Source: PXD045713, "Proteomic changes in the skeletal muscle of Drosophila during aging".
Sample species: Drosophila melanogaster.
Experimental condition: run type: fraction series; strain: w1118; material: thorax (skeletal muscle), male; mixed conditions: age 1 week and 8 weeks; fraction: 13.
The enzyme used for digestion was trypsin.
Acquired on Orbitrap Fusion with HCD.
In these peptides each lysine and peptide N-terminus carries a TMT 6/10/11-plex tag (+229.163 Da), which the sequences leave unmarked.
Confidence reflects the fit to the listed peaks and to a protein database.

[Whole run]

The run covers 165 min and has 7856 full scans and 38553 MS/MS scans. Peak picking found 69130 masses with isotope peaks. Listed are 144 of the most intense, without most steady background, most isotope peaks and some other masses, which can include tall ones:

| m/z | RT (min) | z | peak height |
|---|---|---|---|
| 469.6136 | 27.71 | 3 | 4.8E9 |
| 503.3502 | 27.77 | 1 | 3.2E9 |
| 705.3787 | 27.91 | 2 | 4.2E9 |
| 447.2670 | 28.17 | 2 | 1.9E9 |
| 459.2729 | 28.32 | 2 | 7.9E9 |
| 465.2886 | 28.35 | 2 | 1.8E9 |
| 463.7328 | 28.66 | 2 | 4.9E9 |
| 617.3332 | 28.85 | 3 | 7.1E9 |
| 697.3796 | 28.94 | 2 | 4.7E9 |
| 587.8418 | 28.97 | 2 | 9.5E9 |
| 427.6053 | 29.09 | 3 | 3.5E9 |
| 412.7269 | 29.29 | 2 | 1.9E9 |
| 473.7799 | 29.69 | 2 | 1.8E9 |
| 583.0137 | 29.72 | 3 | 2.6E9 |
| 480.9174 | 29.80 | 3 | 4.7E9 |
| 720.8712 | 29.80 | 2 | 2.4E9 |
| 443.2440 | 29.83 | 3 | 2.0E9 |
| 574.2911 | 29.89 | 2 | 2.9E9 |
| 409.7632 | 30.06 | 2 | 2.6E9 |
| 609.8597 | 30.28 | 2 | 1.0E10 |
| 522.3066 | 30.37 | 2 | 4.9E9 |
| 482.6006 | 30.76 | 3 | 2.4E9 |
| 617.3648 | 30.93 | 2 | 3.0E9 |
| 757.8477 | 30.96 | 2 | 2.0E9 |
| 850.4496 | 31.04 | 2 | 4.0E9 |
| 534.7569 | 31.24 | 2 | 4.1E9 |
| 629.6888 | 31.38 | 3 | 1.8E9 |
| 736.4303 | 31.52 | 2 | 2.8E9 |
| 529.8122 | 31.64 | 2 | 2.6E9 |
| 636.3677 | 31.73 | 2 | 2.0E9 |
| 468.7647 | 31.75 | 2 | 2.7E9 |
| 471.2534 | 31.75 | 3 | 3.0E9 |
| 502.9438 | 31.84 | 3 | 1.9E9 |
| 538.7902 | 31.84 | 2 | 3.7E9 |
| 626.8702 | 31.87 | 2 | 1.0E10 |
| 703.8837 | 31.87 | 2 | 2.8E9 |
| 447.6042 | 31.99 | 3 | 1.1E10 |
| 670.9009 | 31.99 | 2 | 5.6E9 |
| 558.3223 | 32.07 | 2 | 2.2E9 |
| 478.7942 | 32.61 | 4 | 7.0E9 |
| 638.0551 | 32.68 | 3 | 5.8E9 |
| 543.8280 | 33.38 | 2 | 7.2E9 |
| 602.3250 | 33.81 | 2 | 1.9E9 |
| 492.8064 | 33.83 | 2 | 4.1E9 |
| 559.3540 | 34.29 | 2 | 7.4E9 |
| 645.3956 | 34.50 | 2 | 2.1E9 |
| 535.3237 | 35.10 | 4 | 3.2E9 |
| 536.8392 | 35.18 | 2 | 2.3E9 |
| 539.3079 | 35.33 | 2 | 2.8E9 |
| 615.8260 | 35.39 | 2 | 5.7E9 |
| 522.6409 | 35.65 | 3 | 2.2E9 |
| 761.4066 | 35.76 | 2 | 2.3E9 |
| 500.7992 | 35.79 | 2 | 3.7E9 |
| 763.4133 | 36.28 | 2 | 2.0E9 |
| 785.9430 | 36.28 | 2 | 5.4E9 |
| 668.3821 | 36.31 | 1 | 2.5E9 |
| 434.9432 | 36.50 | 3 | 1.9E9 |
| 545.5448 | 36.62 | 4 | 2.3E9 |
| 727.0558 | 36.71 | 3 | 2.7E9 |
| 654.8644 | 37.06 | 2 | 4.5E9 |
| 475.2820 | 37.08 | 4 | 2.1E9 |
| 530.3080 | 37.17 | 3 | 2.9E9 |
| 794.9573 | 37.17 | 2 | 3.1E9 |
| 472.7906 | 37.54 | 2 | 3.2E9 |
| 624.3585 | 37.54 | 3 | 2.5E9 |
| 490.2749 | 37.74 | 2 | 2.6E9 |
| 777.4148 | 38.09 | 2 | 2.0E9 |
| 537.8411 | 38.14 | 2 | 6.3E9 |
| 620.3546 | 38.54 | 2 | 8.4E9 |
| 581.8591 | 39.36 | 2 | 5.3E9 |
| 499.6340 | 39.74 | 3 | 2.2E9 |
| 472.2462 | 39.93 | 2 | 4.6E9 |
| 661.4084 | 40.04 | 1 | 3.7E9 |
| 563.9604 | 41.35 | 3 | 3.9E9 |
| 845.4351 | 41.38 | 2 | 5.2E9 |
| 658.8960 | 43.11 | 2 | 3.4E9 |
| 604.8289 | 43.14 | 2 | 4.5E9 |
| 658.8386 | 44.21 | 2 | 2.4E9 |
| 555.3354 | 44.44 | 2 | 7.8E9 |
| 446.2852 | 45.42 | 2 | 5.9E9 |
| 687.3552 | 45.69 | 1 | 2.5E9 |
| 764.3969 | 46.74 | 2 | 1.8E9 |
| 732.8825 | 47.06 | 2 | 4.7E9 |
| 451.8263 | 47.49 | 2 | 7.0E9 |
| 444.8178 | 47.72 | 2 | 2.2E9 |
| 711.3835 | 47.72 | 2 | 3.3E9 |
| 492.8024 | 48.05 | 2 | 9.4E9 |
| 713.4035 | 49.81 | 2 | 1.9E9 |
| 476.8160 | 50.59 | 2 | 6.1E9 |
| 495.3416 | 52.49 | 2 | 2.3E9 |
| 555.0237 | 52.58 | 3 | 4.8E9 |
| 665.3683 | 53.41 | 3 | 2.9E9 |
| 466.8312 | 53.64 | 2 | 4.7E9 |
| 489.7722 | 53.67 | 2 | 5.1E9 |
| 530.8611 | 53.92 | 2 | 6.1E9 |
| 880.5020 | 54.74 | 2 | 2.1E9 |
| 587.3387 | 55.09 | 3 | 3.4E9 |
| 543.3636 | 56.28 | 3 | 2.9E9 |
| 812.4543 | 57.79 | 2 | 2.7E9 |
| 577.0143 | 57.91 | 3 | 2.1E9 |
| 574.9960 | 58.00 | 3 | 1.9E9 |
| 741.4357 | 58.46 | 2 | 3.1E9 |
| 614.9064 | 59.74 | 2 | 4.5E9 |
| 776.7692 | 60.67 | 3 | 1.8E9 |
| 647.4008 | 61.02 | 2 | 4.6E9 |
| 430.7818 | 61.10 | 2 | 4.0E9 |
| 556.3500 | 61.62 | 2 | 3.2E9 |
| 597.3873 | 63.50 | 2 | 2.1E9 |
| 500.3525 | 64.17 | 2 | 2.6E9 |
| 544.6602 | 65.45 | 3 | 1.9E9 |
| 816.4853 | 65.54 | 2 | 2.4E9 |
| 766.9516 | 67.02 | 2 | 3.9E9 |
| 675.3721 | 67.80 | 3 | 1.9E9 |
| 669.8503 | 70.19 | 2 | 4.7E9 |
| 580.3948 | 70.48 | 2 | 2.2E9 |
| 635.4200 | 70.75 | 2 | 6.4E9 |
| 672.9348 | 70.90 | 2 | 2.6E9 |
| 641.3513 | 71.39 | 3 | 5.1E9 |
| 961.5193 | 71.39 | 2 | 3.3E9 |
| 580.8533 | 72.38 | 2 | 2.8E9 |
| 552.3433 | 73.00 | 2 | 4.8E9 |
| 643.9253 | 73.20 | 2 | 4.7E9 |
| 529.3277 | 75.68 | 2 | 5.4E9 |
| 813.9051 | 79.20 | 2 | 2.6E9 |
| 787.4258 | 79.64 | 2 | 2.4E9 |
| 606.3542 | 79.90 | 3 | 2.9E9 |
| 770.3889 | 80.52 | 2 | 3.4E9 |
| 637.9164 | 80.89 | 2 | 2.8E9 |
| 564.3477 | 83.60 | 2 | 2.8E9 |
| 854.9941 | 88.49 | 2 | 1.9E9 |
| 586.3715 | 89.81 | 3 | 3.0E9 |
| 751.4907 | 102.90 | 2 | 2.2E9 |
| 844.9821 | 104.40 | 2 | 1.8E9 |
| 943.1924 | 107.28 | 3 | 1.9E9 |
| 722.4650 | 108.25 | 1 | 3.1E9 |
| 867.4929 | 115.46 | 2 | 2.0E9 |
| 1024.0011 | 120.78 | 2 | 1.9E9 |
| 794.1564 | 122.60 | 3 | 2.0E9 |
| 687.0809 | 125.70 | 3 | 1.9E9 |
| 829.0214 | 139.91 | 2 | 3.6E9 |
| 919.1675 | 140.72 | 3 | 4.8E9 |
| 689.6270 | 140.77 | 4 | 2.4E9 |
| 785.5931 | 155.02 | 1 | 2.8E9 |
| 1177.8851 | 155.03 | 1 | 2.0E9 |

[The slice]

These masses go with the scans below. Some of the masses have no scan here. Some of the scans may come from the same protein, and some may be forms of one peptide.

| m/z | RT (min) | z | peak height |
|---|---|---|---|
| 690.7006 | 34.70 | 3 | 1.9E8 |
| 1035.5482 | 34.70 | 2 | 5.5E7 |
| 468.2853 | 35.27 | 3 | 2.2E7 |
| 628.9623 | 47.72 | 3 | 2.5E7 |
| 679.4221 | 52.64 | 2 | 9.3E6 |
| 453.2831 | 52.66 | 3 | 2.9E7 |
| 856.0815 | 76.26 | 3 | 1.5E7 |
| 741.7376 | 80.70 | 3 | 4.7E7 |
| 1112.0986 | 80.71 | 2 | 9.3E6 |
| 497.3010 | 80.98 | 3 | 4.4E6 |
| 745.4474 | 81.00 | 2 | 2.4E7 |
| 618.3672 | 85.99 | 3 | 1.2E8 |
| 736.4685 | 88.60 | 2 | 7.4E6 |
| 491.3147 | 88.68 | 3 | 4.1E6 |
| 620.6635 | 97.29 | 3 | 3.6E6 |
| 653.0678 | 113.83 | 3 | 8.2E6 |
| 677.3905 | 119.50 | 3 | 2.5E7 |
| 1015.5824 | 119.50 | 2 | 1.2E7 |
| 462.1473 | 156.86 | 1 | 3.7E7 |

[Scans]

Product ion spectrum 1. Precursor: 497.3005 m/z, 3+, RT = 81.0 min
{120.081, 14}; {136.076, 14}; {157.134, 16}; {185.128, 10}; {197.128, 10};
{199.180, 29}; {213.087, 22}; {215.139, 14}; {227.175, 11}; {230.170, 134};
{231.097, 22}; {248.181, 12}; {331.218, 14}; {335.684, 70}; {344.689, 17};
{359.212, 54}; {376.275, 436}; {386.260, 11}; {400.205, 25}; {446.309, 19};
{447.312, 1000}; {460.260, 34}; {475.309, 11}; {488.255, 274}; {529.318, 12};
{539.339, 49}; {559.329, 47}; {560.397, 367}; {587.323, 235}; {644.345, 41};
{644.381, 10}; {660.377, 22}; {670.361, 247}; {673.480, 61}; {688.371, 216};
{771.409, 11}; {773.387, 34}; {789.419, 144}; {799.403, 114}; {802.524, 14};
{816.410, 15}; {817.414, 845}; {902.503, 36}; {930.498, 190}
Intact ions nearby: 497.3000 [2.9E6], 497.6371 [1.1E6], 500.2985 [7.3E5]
Candidates: {"EEVTELLAK": "99%"}
Fragment annotation: 376.275 (y1) | 447.312 (y2) | 560.397 (y3) | 673.480 (y4) | 802.524 (y5) | 359.212 (b1) | 488.255 (b2) | 587.323 (b3) | 688.371 (b4) | 817.414 (b5) | 930.498 (b6) | 670.361 (b4-H2O) | 799.403 (b5-H2O) | 331.218 (a1) | 460.260 (a2) | 559.329 (a3) | 660.377 (a4) | 789.419 (a5) | 902.503 (a6) | 157.134 (int(LA-CO)) | 185.128 (int(LA)) | 199.180 (int(LL-CO)) | 213.087 (int(TE-H2O)) | 227.175 (int(LL)) | 231.097 (int(TE)) | 230.170 (whole tag)

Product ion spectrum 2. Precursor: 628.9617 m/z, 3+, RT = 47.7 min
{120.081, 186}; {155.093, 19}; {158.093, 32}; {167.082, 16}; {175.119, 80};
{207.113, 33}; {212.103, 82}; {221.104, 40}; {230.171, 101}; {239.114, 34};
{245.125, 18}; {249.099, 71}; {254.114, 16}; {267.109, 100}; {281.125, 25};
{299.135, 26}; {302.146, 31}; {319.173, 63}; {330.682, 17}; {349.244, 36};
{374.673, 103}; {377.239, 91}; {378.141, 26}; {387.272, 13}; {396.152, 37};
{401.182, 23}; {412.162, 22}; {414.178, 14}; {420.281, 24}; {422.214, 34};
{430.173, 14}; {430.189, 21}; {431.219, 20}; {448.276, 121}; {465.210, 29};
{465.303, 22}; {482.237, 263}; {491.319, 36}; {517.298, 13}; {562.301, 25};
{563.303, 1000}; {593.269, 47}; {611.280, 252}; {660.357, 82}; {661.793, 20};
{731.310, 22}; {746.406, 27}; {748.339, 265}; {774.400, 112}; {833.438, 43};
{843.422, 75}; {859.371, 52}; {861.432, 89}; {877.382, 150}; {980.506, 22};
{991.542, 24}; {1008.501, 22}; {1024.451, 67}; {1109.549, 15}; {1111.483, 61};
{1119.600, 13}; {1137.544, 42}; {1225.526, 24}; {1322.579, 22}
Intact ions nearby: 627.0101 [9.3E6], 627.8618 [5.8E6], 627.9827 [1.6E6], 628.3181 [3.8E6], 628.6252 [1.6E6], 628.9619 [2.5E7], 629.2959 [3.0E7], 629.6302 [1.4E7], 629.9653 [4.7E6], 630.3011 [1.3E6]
Candidates: {"FADPNSFEHEYGSR": "99%"}
Fragment annotation: 175.119 (y1) | 319.173 (y3) | 482.237 (y4) | 611.280 (y5) | 748.339 (y6) | 374.673 (y6²⁺) | 877.382 (y7) | 1024.451 (y8) | 1111.483 (y9) | 1225.526 (y10) | 1322.579 (y11) | 661.793 (y11²⁺) | 377.239 (b1) | 448.276 (b2) | 563.303 (b3) | 660.357 (b4) | 774.400 (b5) | 861.432 (b6) | 1008.501 (b7) | 1137.544 (b8) | 158.093 (y1-NH3) | 245.125 (y2-NH3) | 302.146 (y3-NH3) | 465.210 (y4-NH3) | 593.269 (y5-H2O) | 731.310 (y6-NH3) | 859.371 (y7-H2O) | 430.189 (y7-H2O²⁺) | 843.422 (b6-H2O) | 349.244 (a1) | 420.281 (a2) | 746.406 (a5) | 833.438 (a6) | 980.506 (a7) | 1109.549 (a8) | 212.103 (int(PN)) | 239.114 (int(EH-CO)) | 249.099 (int(EH-H2O)) | 267.109 (int(EH)) | 281.125 (int(PNS-H2O)) | 299.135 (int(PNS)) | 378.141 (int(EHE-H2O)) | 396.152 (int(EHE)) | 412.162 (int(HEY-H2O)) | 414.178 (int(FEH)) | 430.173 (int(HEY)) | 120.081 (imm(F)) | 230.171 (whole tag)

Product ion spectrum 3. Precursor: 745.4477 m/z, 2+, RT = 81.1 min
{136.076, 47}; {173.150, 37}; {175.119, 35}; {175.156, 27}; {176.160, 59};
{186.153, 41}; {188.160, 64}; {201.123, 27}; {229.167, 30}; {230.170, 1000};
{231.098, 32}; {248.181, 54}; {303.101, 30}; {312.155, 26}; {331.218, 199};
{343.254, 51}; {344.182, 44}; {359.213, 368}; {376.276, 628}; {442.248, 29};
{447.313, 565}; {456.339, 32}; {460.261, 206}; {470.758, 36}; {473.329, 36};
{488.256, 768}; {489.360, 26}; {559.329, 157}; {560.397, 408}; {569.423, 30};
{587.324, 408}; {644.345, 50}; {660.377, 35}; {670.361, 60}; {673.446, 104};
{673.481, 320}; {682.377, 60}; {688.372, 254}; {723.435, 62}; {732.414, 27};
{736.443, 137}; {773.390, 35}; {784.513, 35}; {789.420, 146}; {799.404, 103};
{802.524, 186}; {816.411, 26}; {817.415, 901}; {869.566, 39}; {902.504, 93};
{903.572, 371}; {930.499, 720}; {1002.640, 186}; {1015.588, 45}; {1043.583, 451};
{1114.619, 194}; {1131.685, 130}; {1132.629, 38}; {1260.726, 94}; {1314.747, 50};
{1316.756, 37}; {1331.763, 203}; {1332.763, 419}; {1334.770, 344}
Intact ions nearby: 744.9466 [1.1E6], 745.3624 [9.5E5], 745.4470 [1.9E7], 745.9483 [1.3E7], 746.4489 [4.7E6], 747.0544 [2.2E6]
The same neutral mass as scan 1, in a different charge state and at about the same time. Shared peaks include that scan's b4, b5, b6, y1, y2, y3, y4 and y5.
Candidates: {"EEVTELLAK": "99%"}
Fragment annotation: 376.276 (y1) | 447.313 (y2) | 560.397 (y3) | 673.481 (y4) | 802.524 (y5) | 903.572 (y6) | 1002.640 (y7) | 1131.685 (y8) | 359.213 (b1) | 488.256 (b2) | 587.324 (b3) | 688.372 (b4) | 817.415 (b5) | 930.499 (b6) | 1043.583 (b7) | 1114.619 (b8) | 784.513 (y5-H2O) | 670.361 (b4-H2O) | 799.404 (b5-H2O) | 331.218 (a1) | 460.261 (a2) | 559.329 (a3) | 660.377 (a4) | 789.420 (a5) | 902.504 (a6) | 1015.588 (a7) | 736.443 (p-H2O²⁺) | 201.123 (int(VT)) | 231.098 (int(TE)) | 344.182 (int(TEL)) | 230.170 (whole tag)

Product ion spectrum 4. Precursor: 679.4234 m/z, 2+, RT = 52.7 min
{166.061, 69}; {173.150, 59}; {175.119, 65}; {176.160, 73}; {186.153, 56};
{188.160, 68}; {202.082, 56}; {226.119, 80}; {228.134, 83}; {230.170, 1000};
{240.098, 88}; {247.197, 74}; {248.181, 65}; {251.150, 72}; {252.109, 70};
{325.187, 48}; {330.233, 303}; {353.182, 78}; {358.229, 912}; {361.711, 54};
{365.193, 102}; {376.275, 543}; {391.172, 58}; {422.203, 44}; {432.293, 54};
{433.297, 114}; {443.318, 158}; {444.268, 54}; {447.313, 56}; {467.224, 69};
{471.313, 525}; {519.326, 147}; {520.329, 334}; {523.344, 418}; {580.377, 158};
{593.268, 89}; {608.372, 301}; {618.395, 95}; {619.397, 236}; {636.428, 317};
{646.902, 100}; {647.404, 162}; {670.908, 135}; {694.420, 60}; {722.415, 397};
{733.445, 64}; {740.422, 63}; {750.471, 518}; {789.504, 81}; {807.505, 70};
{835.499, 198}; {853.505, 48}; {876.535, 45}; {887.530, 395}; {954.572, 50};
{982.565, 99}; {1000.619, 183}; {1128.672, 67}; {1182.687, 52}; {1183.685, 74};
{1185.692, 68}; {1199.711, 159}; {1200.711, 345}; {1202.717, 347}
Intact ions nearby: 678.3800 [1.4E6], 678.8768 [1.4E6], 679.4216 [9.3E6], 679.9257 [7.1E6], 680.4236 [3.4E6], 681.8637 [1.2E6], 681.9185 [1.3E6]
Candidates: {"QLHNLFK": "99%"}
Fragment annotation: 376.275 (y1) | 523.344 (y2) | 636.428 (y3) | 750.471 (y4) | 887.530 (y5) | 444.268 (y5²⁺) | 1000.619 (y6) | 358.229 (b1) | 471.313 (b2) | 608.372 (b3) | 722.415 (b4) | 361.711 (b4²⁺) | 835.499 (b5) | 982.565 (b6) | 619.397 (y3-NH3) | 733.445 (y4-NH3) | 330.233 (a1) | 443.318 (a2) | 580.377 (a3) | 694.420 (a4) | 807.505 (a5) | 954.572 (a6) | 670.908 (p-NH3²⁺) | 228.134 (int(NL)) | 251.150 (int(LH)) | 252.109 (int(HN)) | 365.193 (int(LHN)) | 230.170 (whole tag)

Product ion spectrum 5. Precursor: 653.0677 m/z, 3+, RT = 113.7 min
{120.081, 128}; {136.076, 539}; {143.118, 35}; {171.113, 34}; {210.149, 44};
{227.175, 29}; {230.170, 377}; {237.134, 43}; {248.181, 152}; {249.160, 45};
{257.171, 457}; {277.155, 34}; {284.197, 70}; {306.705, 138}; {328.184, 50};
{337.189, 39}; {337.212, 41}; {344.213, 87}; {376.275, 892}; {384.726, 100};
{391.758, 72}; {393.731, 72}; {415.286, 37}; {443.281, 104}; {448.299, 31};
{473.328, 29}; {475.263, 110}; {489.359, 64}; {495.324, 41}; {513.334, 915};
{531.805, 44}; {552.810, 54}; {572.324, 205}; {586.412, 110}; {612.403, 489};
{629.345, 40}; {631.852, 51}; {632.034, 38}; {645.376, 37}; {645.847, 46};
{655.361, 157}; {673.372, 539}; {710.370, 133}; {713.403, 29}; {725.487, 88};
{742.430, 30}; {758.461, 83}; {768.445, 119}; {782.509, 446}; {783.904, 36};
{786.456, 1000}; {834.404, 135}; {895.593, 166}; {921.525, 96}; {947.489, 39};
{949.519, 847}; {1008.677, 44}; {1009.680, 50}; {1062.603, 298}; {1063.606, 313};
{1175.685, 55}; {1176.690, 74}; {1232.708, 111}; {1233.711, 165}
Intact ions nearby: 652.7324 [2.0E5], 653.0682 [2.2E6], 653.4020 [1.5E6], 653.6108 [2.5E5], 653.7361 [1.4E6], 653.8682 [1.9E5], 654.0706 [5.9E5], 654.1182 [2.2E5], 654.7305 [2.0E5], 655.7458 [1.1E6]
Candidates: {"NVETLYLLGIVHK": "99%"}
Fragment annotation: 376.275 (y1) | 513.334 (y2) | 257.171 (y2²⁺) | 612.403 (y3) | 306.705 (y3²⁺) | 725.487 (y4) | 782.509 (y5) | 391.758 (y5²⁺) | 895.593 (y6) | 448.299 (y6²⁺) | 1008.677 (y7) | 344.213 (b1) | 443.281 (b2) | 572.324 (b3) | 673.372 (b4) | 786.456 (b5) | 949.519 (b6) | 1062.603 (b7) | 1175.685 (b8) | 1232.708 (b9) | 495.324 (y2-H2O) | 655.361 (b4-H2O) | 768.445 (b5-H2O) | 415.286 (a2) | 645.376 (a4) | 758.461 (a5) | 921.525 (a6) | 143.118 (int(LG-CO)) | 171.113 (int(LG)) | 227.175 (int(LL)) | 237.134 (int(VH)) | 249.160 (int(LY-CO)) | 277.155 (int(LY)) | 284.197 (int(LLG)) | 136.076 (imm(Y)) | 230.170 (whole tag) | 1009.680 (y7 isotope) | 1063.606 (b7 isotope) | 1176.690 (b8 isotope) | 1233.711 (b9 isotope)

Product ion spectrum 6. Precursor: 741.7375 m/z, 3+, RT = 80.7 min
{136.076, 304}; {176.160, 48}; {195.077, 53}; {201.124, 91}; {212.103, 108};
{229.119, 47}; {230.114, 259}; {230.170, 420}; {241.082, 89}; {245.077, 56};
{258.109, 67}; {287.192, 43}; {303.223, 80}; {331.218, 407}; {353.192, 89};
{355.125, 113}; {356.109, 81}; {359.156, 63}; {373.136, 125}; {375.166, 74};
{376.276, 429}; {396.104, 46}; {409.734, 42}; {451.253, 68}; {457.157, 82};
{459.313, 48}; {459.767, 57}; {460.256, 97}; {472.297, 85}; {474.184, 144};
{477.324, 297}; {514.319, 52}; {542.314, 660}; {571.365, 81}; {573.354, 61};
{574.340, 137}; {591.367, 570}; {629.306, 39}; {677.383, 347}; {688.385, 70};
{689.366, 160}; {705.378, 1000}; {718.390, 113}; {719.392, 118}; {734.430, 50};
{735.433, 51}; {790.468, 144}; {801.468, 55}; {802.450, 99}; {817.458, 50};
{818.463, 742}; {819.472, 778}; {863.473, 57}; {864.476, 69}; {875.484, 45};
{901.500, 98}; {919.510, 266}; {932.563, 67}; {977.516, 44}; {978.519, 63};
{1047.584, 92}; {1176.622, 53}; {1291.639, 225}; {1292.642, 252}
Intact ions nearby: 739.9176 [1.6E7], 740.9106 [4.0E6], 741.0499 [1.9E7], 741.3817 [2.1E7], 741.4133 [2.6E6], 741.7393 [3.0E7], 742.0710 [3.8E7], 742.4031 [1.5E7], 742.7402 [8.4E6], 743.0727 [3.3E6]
Candidates: {"TPNYLTQEDILDNTK": "99%"}
Fragment annotation: 376.276 (y1) | 477.324 (y2) | 591.367 (y3) | 819.472 (y5) | 932.563 (y6) | 331.218 (b1) | 542.314 (b3) | 705.378 (b4) | 818.463 (b5) | 919.510 (b6) | 1176.622 (b8) | 1291.639 (b9) | 459.313 (y2-H2O) | 573.354 (y3-H2O) | 574.340 (y3-NH3) | 688.385 (y4-H2O) | 689.366 (y4-NH3) | 801.468 (y5-H2O) | 802.450 (y5-NH3) | 901.500 (b6-H2O) | 303.223 (a1) | 514.319 (a3) | 677.383 (a4) | 790.468 (a5) | 201.124 (int(DI-CO)) | 212.103 (int(PN)) | 229.119 (int(DI)) | 230.114 (int(TQ)) | 245.077 (int(ED)) | 258.109 (int(QE)) | 355.125 (int(QED-H2O)) | 359.156 (int(TQE)) | 373.136 (int(QED)) | 375.166 (int(PNY)) | 474.184 (int(TQED)) | 136.076 (imm(Y)) | 230.170 (whole tag) | 1292.642 (b9 isotope)
Apparently also in the isolation window: LEVYENPGTGDVPPTFTR [z=3] - 472.297 (b2) | 571.365 (b3) | 718.390 (y6) | 734.430 (b4) | 817.458 (y7) | 863.473 (b5) | 977.516 (b6)

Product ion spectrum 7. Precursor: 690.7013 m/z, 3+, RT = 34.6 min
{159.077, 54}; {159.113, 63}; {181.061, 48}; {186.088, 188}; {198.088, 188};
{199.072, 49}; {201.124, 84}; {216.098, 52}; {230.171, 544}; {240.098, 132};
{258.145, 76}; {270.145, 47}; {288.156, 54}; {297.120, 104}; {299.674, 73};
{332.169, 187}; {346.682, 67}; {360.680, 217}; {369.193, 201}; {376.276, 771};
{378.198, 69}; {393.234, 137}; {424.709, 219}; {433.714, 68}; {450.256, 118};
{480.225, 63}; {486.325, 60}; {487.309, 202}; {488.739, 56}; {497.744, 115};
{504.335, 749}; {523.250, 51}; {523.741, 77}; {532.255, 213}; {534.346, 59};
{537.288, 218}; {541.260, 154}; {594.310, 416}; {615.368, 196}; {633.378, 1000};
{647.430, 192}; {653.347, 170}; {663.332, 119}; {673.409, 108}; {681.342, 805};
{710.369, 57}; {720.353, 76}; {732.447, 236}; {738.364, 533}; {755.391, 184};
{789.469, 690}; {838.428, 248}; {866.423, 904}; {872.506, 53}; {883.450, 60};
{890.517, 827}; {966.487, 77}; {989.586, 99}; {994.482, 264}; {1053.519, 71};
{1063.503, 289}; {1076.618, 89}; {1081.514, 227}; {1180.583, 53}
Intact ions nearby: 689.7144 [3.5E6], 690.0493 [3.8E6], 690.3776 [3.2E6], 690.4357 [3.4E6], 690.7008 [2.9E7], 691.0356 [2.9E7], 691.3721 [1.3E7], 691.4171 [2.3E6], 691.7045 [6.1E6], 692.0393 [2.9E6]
Candidates: {"YGSGSGQQSVTGVEQK": "99%"}
Fragment annotation: 376.276 (y1) | 504.335 (y2) | 633.378 (y3) | 732.447 (y4) | 789.469 (y5) | 890.517 (y6) | 989.586 (y7) | 1076.618 (y8) | 393.234 (b1) | 450.256 (b2) | 537.288 (b3) | 594.310 (b4) | 681.342 (b5) | 738.364 (b6) | 866.423 (b7) | 994.482 (b8) | 1081.514 (b9) | 1180.583 (b10) | 486.325 (y2-H2O) | 487.309 (y2-NH3) | 615.368 (y3-H2O) | 872.506 (y6-H2O) | 663.332 (b5-H2O) | 720.353 (b6-H2O) | 1063.503 (b9-H2O) | 653.347 (a5) | 710.369 (a6) | 838.428 (a7) | 966.487 (a8) | 1053.519 (a9) | 159.077 (int(TG)) | 186.088 (int(GQ)) | 198.088 (int(QS-H2O)) | 201.124 (int(VT)) | 216.098 (int(QS)) | 258.145 (int(VTG)) | 270.145 (int(SVT-H2O)) | 288.156 (int(SVT)) | 230.171 (whole tag)

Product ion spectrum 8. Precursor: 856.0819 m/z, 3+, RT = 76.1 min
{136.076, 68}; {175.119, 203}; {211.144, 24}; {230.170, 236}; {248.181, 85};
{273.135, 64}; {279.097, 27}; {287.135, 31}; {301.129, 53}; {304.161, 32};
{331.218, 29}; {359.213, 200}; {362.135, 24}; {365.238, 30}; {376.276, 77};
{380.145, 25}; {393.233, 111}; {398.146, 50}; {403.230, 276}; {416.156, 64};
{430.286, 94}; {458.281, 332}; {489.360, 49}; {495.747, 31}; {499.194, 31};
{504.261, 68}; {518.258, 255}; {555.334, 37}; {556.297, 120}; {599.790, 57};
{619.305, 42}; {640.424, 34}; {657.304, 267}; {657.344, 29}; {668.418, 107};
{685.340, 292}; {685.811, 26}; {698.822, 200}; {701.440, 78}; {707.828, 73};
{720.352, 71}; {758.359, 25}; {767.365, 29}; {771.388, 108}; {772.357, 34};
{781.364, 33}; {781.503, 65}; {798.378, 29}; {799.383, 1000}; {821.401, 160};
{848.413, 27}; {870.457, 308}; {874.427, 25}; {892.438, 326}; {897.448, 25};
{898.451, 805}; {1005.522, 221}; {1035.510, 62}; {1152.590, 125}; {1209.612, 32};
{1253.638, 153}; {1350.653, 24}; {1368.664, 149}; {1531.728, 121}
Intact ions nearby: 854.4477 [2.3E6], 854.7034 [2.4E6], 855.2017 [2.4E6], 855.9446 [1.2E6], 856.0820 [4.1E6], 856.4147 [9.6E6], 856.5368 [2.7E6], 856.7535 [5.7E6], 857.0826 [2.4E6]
Candidates: {"YYENVHYDTFLATTTDVER": "99%"}
Fragment annotation: 175.119 (y1) | 304.161 (y2) | 403.230 (y3) | 518.258 (y4) | 619.305 (y5) | 720.352 (y6) | 821.401 (y7) | 892.438 (y8) | 1005.522 (y9) | 1152.590 (y10) | 1253.638 (y11) | 1368.664 (y12) | 1531.728 (y13) | 393.233 (b1) | 556.297 (b2) | 685.340 (b3) | 799.383 (b4) | 898.451 (b5) | 1035.510 (b6) | 599.790 (b7²⁺) | 657.304 (b8²⁺) | 707.828 (b9²⁺) | 781.364 (b10²⁺) | 287.135 (y2-NH3) | 874.427 (y8-H2O) | 1350.653 (y12-H2O) | 698.822 (b9-H2O²⁺) | 772.357 (b10-H2O²⁺) | 365.238 (a1) | 657.344 (a3) | 771.388 (a4) | 870.457 (a5) | 273.135 (int(HY-CO)) | 279.097 (int(YD)) | 301.129 (int(HY)) | 362.135 (int(YDT-H2O)) | 380.145 (int(YDT)) | 416.156 (int(HYD)) | 136.076 (imm(Y)) | 230.170 (whole tag)

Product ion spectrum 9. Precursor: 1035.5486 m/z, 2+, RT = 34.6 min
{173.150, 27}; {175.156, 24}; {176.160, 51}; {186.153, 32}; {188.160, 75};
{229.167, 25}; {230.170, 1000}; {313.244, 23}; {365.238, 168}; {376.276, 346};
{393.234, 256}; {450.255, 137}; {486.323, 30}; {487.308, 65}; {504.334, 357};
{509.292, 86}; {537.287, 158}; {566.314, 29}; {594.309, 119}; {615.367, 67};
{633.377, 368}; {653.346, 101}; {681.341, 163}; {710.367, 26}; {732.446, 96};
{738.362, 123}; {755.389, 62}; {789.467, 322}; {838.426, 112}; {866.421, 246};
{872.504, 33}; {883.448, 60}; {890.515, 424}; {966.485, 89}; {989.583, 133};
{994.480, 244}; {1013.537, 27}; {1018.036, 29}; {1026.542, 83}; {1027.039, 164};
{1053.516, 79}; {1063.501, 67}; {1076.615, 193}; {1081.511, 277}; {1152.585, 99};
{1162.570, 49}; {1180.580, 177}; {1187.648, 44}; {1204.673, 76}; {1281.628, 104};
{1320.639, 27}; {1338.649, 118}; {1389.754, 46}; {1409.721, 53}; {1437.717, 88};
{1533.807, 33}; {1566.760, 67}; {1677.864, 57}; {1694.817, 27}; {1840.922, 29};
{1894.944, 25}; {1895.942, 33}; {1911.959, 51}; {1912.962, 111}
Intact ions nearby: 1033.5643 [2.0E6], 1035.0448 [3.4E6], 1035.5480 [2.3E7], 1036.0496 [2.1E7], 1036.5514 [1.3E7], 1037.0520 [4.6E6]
Same neutral mass as scan 7, in a different charge state and at about the same time. Recurring here: scan 7's y1, y2, y3, y4, y5, y6, y7 and y8.
Candidates: {"YGSGSGQQSVTGVEQK": "99%"}
Fragment annotation: 376.276 (y1) | 504.334 (y2) | 633.377 (y3) | 732.446 (y4) | 789.467 (y5) | 890.515 (y6) | 989.583 (y7) | 1076.615 (y8) | 1204.673 (y9) | 1389.754 (y11) | 1533.807 (y13) | 1677.864 (y15) | 393.234 (b1) | 450.255 (b2) | 537.287 (b3) | 594.309 (b4) | 681.341 (b5) | 738.362 (b6) | 866.421 (b7) | 994.480 (b8) | 1081.511 (b9) | 1180.580 (b10) | 1281.628 (b11) | 1338.649 (b12) | 1437.717 (b13) | 1566.760 (b14) | 1694.817 (b15) | 486.323 (y2-H2O) | 487.308 (y2-NH3) | 615.367 (y3-H2O) | 872.504 (y6-H2O) | 1187.648 (y9-NH3) | 1063.501 (b9-H2O) | 1162.570 (b10-H2O) | 1320.639 (b12-H2O) | 365.238 (a1) | 509.292 (a3) | 566.314 (a4) | 653.346 (a5) | 710.367 (a6) | 838.426 (a7) | 966.485 (a8) | 1053.516 (a9) | 1152.585 (a10) | 1409.721 (a13) | 1026.542 (p-H2O²⁺) | 1027.039 (p-NH3²⁺) | 230.170 (whole tag)

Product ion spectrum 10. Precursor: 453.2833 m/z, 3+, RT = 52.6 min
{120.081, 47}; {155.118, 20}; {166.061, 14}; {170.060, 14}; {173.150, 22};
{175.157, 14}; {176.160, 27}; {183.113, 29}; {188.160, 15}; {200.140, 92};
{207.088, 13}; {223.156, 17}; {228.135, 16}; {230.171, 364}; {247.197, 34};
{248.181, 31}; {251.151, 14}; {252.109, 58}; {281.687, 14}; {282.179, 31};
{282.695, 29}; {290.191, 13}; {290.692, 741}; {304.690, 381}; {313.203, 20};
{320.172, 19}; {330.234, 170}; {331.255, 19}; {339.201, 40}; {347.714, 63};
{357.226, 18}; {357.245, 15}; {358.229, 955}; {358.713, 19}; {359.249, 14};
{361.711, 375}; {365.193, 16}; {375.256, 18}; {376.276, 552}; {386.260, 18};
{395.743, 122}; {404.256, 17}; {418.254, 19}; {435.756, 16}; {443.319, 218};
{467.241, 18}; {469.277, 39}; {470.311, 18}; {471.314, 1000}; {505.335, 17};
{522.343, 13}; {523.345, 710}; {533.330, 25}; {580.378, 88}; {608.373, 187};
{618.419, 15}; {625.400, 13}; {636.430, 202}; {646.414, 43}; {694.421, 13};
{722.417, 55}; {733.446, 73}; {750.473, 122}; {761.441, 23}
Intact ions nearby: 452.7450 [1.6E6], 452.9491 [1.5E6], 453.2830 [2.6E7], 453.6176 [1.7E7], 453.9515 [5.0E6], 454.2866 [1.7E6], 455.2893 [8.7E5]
The same neutral mass as scan 4, at another charge and at about the same time. The peaks in common include that scan's b2, b3, b4, b4²⁺, y1, y2, y3 and y4.
Candidates: {"QLHNLFK": "99%"}
Fragment annotation: 376.276 (y1) | 523.345 (y2) | 636.430 (y3) | 750.473 (y4) | 358.229 (b1) | 471.314 (b2) | 608.373 (b3) | 304.690 (b3²⁺) | 722.417 (b4) | 361.711 (b4²⁺) | 418.254 (b5²⁺) | 359.249 (y1-NH3) | 505.335 (y2-H2O) | 618.419 (y3-H2O) | 733.446 (y4-NH3) | 435.756 (y5-NH3²⁺) | 330.234 (a1) | 443.319 (a2) | 580.378 (a3) | 694.421 (a4) | 200.140 (int(NL-CO)) | 223.156 (int(LH-CO)) | 228.135 (int(NL)) | 251.151 (int(LH)) | 252.109 (int(HN)) | 365.193 (int(LHN)) | 120.081 (imm(F)) | 230.171 (whole tag)

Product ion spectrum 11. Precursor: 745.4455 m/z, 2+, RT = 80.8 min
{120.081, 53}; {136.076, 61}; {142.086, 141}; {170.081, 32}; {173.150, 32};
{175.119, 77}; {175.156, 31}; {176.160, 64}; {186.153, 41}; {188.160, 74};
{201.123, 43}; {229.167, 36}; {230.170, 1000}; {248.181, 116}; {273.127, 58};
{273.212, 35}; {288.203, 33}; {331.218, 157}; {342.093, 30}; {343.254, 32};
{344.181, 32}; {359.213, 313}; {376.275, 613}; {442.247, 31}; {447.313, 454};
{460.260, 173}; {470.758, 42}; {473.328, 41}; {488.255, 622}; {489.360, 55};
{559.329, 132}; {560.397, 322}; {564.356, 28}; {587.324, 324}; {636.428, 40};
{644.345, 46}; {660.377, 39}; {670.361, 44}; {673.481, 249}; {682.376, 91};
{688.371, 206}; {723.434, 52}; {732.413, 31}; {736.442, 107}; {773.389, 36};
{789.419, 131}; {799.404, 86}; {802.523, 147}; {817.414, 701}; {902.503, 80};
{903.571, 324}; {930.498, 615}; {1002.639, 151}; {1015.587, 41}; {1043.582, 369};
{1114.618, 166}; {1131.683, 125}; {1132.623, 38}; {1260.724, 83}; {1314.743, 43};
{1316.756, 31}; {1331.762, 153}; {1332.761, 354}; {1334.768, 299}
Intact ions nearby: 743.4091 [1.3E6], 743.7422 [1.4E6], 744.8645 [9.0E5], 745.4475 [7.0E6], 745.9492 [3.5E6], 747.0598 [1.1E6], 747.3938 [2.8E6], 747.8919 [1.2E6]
The same neutral mass as scan 1, at another charge and at about the same time. Shared peaks include that scan's b4, b5, b6, y1, y2, y3, y4 and y5.
Candidates: {"EEVTELLAK": "99%"}
Fragment annotation: 376.275 (y1) | 447.313 (y2) | 560.397 (y3) | 673.481 (y4) | 802.523 (y5) | 903.571 (y6) | 1002.639 (y7) | 1131.683 (y8) | 359.213 (b1) | 488.255 (b2) | 587.324 (b3) | 688.371 (b4) | 817.414 (b5) | 930.498 (b6) | 1043.582 (b7) | 1114.618 (b8) | 670.361 (b4-H2O) | 799.404 (b5-H2O) | 331.218 (a1) | 460.260 (a2) | 559.329 (a3) | 660.377 (a4) | 789.419 (a5) | 902.503 (a6) | 1015.587 (a7) | 736.442 (p-H2O²⁺) | 201.123 (int(VT)) | 344.181 (int(TEL)) | 230.170 (whole tag)

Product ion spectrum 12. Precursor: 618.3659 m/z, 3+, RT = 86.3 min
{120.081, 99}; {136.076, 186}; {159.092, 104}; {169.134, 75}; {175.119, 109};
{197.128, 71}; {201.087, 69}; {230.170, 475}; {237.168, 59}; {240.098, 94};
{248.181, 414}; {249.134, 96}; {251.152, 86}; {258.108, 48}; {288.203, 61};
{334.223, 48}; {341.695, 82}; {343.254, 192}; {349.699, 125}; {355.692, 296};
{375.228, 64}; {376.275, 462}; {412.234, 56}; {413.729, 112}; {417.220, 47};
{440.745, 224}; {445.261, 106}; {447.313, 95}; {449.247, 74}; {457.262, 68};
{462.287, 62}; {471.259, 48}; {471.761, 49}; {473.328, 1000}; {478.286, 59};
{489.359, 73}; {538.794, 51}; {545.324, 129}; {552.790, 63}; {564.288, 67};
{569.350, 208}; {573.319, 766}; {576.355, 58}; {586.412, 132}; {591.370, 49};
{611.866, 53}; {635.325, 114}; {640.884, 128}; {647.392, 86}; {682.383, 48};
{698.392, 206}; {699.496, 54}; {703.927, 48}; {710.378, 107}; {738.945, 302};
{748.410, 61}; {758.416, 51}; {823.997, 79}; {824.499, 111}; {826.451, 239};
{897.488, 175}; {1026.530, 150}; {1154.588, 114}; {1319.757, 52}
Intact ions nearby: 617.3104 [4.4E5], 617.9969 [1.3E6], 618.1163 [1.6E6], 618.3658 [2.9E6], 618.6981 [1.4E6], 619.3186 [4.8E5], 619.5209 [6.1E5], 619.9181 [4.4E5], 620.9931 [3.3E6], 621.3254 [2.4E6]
Candidates: {"LPEEQAEQLLPK": "99%"}
Fragment annotation: 376.275 (y1) | 473.328 (y2) | 237.168 (y2²⁺) | 586.412 (y3) | 699.496 (y4) | 343.254 (b1) | 569.350 (b3) | 698.392 (b4) | 826.451 (b5) | 897.488 (b6) | 1026.530 (b7) | 1154.588 (b8) | 230.170 (whole tag)
Apparently also in the isolation window: RDYIYYLAFGNAR [z=3] - 175.119 (y1) | 417.220 (y4) | 564.288 (y5) | 635.325 (y6) | 748.410 (y7)

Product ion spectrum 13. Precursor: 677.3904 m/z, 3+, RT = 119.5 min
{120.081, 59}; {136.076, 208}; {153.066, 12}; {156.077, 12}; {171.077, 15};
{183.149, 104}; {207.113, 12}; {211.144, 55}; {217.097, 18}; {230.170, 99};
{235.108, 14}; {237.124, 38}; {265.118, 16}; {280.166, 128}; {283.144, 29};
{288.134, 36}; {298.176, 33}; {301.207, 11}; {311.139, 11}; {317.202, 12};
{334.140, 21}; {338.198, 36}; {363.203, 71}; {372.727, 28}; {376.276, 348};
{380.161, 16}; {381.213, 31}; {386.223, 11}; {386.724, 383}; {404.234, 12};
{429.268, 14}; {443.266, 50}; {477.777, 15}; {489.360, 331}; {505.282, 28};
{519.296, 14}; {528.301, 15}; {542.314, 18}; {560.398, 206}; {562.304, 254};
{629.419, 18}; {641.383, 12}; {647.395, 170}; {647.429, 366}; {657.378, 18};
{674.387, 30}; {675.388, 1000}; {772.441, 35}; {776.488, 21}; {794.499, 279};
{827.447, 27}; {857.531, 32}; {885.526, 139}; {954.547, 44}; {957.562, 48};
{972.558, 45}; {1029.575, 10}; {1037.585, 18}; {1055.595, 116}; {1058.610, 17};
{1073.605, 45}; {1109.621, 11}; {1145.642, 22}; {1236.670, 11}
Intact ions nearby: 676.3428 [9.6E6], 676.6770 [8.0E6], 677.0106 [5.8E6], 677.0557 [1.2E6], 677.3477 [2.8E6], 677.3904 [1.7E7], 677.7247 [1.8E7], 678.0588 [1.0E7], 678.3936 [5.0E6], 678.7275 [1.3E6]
Candidates: {"SSTGLPISTYFSALK": "99%"}
Fragment annotation: 376.276 (y1) | 489.360 (y2) | 560.398 (y3) | 647.429 (y4) | 794.499 (y5) | 957.562 (y6) | 1058.610 (y7) | 1145.642 (y8) | 317.202 (b1) | 404.234 (b2) | 505.282 (b3) | 562.304 (b4) | 675.388 (b5) | 772.441 (b6) | 885.526 (b7) | 972.558 (b8) | 1073.605 (b9) | 1236.670 (b10) | 629.419 (y4-H2O) | 776.488 (y5-H2O) | 386.223 (b2-H2O) | 657.378 (b5-H2O) | 954.547 (b8-H2O) | 1055.595 (b9-H2O) | 647.395 (a5) | 857.531 (a7) | 183.149 (int(LP-CO)) | 207.113 (int(FS-CO)) | 211.144 (int(LP)) | 217.097 (int(FS-H2O)) | 235.108 (int(FS)) | 237.124 (int(TY-CO)) | 265.118 (int(TY)) | 280.166 (int(PIS-H2O)) | 283.144 (int(YF-CO)) | 298.176 (int(PIS)) | 311.139 (int(YF)) | 120.081 (imm(F)) | 136.076 (imm(Y)) | 230.170 (whole tag)

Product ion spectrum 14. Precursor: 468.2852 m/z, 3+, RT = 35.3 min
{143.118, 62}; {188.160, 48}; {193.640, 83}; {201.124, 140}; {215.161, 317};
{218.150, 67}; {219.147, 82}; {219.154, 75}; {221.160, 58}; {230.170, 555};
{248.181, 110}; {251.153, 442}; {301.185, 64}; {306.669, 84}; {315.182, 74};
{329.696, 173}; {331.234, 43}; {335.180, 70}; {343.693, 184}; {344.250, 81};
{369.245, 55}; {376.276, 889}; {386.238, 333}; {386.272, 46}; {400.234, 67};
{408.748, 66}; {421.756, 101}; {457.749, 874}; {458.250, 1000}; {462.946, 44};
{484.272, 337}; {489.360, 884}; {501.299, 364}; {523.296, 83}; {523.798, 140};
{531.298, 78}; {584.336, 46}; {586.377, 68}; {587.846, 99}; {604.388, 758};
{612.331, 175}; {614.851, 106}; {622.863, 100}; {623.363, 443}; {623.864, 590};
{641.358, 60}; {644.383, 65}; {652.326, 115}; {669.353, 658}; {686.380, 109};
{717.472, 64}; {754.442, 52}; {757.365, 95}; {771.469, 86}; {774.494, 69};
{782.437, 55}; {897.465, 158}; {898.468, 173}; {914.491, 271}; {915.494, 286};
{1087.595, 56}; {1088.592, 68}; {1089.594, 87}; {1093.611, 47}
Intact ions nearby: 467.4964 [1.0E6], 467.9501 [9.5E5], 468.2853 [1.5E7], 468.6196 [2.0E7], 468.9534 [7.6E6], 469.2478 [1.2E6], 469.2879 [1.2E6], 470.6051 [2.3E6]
Candidates: {"DRQGIDLK": "75%"}
Fragment annotation: 376.276 (y1) | 489.360 (y2) | 604.388 (y3) | 717.472 (y4) | 774.494 (y5) | 501.299 (b2) | 251.153 (b2²⁺) | 315.182 (b3²⁺) | 686.380 (b4) | 343.693 (b4²⁺) | 400.234 (b5²⁺) | 914.491 (b6) | 457.749 (b6²⁺) | 586.377 (y3-H2O) | 484.272 (b2-NH3) | 612.331 (b3-NH3) | 306.669 (b3-NH3²⁺) | 669.353 (b4-NH3) | 335.180 (b4-NH3²⁺) | 782.437 (b5-NH3) | 897.465 (b6-NH3) | 230.170 (whole tag) | 458.250 (b6²⁺ isotope) | 898.468 (b6-NH3 isotope) | 915.494 (b6 isotope)

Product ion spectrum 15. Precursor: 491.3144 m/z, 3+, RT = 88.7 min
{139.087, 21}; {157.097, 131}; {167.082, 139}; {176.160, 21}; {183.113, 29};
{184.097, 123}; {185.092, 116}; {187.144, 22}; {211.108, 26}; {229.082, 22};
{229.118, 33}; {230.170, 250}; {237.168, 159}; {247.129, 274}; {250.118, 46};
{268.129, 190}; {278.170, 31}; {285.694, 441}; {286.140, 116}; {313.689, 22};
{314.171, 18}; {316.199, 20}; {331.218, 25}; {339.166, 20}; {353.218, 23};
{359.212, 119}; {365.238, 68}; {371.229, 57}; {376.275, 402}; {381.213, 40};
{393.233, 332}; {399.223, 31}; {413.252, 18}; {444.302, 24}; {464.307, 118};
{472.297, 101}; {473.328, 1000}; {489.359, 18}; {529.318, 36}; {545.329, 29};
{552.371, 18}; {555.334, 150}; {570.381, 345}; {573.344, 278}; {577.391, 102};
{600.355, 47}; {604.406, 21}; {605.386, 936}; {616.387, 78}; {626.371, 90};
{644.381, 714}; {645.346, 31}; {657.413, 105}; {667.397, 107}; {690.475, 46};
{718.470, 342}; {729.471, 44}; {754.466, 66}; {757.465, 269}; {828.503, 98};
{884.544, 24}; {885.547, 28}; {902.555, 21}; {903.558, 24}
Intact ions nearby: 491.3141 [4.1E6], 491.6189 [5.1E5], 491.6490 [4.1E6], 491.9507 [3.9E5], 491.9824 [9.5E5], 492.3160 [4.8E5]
Candidates: {"YVIIPSPPK": "99%"}
Fragment annotation: 376.275 (y1) | 473.328 (y2) | 237.168 (y2²⁺) | 570.381 (y3) | 285.694 (y3²⁺) | 657.413 (y4) | 754.466 (y5) | 393.233 (b1) | 605.386 (b3) | 718.470 (b4) | 902.555 (b6) | 552.371 (y3-H2O) | 884.544 (b6-H2O) | 365.238 (a1) | 464.307 (a2) | 577.391 (a3) | 690.475 (a4) | 157.097 (int(PS-CO)) | 167.082 (int(PS-H2O)) | 185.092 (int(PS)) | 230.170 (whole tag)

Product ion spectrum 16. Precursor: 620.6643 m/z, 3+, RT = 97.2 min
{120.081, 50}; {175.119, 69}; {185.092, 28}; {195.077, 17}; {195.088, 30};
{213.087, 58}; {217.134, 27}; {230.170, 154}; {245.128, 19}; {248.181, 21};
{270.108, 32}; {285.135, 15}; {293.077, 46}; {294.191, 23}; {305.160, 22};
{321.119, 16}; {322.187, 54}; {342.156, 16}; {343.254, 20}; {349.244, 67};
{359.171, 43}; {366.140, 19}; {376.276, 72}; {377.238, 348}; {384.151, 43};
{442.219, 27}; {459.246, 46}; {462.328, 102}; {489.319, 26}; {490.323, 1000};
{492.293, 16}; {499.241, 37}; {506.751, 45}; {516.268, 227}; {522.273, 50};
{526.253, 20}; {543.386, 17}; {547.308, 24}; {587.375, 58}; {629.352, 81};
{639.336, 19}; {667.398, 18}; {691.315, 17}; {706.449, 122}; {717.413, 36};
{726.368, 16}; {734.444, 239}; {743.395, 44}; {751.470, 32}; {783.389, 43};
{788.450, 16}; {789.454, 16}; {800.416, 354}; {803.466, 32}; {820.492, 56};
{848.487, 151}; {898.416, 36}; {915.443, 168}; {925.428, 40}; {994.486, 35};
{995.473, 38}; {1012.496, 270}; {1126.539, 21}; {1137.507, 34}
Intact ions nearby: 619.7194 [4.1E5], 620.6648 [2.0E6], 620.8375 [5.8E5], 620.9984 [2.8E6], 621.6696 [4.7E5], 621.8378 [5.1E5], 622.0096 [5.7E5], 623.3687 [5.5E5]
Candidates: {"FLPFNPDGNIGHFR": "99%"}
Fragment annotation: 175.119 (y1) | 322.187 (y2) | 459.246 (y3) | 516.268 (y4) | 629.352 (y5) | 743.395 (y6) | 800.416 (y7) | 915.443 (y8) | 1012.496 (y9) | 506.751 (y9²⁺) | 1126.539 (y10) | 377.238 (b1) | 490.323 (b2) | 587.375 (b3) | 734.444 (b4) | 848.487 (b5) | 305.160 (y2-NH3) | 442.219 (y3-NH3) | 499.241 (y4-NH3) | 726.368 (y6-NH3) | 783.389 (y7-NH3) | 898.416 (y8-NH3) | 994.486 (y9-H2O) | 995.473 (y9-NH3) | 349.244 (a1) | 462.328 (a2) | 706.449 (a4) | 820.492 (a5) | 185.092 (int(PD-CO)) | 195.088 (int(GH)) | 213.087 (int(PD)) | 217.134 (int(PF-CO)) | 245.128 (int(PF)) | 270.108 (int(PDG)) | 285.135 (int(HF)) | 342.156 (int(GHF)) | 359.171 (int(PFN)) | 384.151 (int(NPDG)) | 120.081 (imm(F)) | 230.170 (whole tag)

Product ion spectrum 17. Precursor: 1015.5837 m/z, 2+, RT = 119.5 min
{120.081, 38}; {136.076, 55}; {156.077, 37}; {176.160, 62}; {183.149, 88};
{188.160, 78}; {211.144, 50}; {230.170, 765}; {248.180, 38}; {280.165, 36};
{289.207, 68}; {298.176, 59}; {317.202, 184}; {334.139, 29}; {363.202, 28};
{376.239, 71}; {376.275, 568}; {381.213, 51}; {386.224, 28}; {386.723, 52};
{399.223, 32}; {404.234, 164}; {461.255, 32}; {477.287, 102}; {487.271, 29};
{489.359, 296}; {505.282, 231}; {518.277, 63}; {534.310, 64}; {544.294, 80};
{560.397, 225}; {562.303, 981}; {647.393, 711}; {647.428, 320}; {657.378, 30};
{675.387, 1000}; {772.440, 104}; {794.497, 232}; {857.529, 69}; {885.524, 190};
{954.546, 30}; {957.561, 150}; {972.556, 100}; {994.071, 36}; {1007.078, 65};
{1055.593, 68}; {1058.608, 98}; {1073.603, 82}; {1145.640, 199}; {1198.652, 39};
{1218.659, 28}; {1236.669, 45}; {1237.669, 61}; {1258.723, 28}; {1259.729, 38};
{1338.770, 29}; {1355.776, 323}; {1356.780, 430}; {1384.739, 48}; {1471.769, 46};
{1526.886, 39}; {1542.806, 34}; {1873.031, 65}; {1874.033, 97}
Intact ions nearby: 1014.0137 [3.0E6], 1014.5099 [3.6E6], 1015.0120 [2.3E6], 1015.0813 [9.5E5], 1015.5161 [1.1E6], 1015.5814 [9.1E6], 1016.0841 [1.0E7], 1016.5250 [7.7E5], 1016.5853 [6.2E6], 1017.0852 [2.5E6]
Same neutral mass as scan 13, at another charge and at about the same time. Shared peaks include that scan's y1, y2, y3, y4, y5, y6, y7 and y8.
Candidates: {"SSTGLPISTYFSALK": "99%"}
Fragment annotation: 376.275 (y1) | 489.359 (y2) | 560.397 (y3) | 647.428 (y4) | 794.497 (y5) | 957.561 (y6) | 1058.608 (y7) | 1145.640 (y8) | 1258.723 (y9) | 1355.776 (y10) | 317.202 (b1) | 404.234 (b2) | 505.282 (b3) | 562.303 (b4) | 675.387 (b5) | 772.440 (b6) | 885.524 (b7) | 972.556 (b8) | 1073.603 (b9) | 1236.669 (b10) | 386.224 (b2-H2O) | 487.271 (b3-H2O) | 544.294 (b4-H2O) | 657.378 (b5-H2O) | 954.546 (b8-H2O) | 1055.593 (b9-H2O) | 1218.659 (b10-H2O) | 289.207 (a1) | 376.239 (a2) | 477.287 (a3) | 534.310 (a4) | 647.393 (a5) | 857.529 (a7) | 183.149 (int(LP-CO)) | 211.144 (int(LP)) | 280.165 (int(PIS-H2O)) | 298.176 (int(PIS)) | 399.223 (int(PIST)) | 120.081 (imm(F)) | 136.076 (imm(Y)) | 230.170 (whole tag) | 1237.669 (b10 isotope) | 1259.729 (y9 isotope) | 1356.780 (y10 isotope)

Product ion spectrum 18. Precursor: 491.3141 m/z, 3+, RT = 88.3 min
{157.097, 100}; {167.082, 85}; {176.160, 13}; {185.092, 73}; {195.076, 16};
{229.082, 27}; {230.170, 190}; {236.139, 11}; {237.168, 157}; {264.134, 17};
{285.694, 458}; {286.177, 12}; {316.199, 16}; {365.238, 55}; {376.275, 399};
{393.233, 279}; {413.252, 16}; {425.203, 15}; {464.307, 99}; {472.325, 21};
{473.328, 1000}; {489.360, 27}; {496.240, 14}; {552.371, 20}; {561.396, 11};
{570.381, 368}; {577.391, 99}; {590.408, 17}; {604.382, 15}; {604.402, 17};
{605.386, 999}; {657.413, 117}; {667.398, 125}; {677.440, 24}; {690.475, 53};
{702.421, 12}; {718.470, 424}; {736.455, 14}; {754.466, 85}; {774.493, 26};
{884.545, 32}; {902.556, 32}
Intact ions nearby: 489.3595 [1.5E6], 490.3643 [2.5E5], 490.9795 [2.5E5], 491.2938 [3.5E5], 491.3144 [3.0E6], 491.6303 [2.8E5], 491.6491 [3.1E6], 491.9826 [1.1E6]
Same precursor as scan 15 and at about the same time. Shared peaks include scan 15's b6, y1, y2, y2²⁺, y3, y3²⁺, y4 and y5.
Candidates: {"YVIIPSPPK": "99%"}
Fragment annotation: 376.275 (y1) | 473.328 (y2) | 237.168 (y2²⁺) | 570.381 (y3) | 285.694 (y3²⁺) | 657.413 (y4) | 754.466 (y5) | 393.233 (b1) | 605.386 (b3) | 718.470 (b4) | 902.556 (b6) | 552.371 (y3-H2O) | 736.455 (y5-H2O) | 884.545 (b6-H2O) | 365.238 (a1) | 464.307 (a2) | 577.391 (a3) | 690.475 (a4) | 157.097 (int(PS-CO)) | 167.082 (int(PS-H2O)) | 185.092 (int(PS)) | 230.170 (whole tag)

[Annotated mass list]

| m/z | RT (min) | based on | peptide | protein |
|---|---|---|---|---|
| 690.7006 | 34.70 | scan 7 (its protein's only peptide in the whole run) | YGSGSGQQSVTGVEQK | GH21273p (Q9VNA3) (rests on one peptide) |
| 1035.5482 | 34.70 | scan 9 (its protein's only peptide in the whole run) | YGSGSGQQSVTGVEQK | GH21273p (Q9VNA3) (rests on one peptide) |
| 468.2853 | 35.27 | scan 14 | DRQGIDLK (uncertain) | - |
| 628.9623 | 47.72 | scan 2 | FADPNSFEHEYGSR | nonA |
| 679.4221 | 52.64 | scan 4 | QLHNLFK | nonA |
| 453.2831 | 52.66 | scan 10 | QLHNLFK | nonA |
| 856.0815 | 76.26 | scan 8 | YYENVHYDTFLATTTDVER | Gk2 |
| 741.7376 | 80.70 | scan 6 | TPNYLTQEDILDNTK | AB hydrolase-1 domain-containing protein (E2QCS7) |
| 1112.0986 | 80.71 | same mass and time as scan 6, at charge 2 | TPNYLTQEDILDNTK | AB hydrolase-1 domain-containing protein (E2QCS7) |
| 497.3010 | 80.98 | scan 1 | EEVTELLAK | Gclc |
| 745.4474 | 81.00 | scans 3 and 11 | EEVTELLAK | Gclc |
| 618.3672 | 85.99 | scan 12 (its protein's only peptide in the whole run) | LPEEQAEQLLPK | Yqy (rests on one peptide) |
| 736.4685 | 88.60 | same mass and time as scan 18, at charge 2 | YVIIPSPPK | AB hydrolase-1 domain-containing protein (E2QCS7) |
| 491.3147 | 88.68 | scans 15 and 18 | YVIIPSPPK | AB hydrolase-1 domain-containing protein (E2QCS7) |
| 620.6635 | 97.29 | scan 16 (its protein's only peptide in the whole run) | FLPFNPDGNIGHFR | tRNA (uracil(54)-C(5))-methyltransferase (B5RIS0) (rests on one peptide) |
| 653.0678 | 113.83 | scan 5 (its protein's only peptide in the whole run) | NVETLYLLGIVHK | Dcps (rests on one peptide) |
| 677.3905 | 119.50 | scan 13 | SSTGLPISTYFSALK | Gk2 |
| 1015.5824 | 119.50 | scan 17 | SSTGLPISTYFSALK | Gk2 |
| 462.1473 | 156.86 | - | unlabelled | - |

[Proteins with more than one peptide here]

- Scans 2, 4 and 10: 2 peptides of Protein no-on-transient A (nonA, Q04047). These scans cover residues 486-499 and 502-508 of its 700 residues.
- Scans 6, 15 and 18: 2 peptides of AB hydrolase-1 domain-containing protein (Dmel\CG17097, E2QCS7). These scans cover residues 257-265 and 709-723 of its 1087 residues.
- Scans 8, 13 and 17: 2 peptides of glycerol kinase (Gk2, Q9W095). These scans cover residues 158-172 and 498-516 of its 576 residues.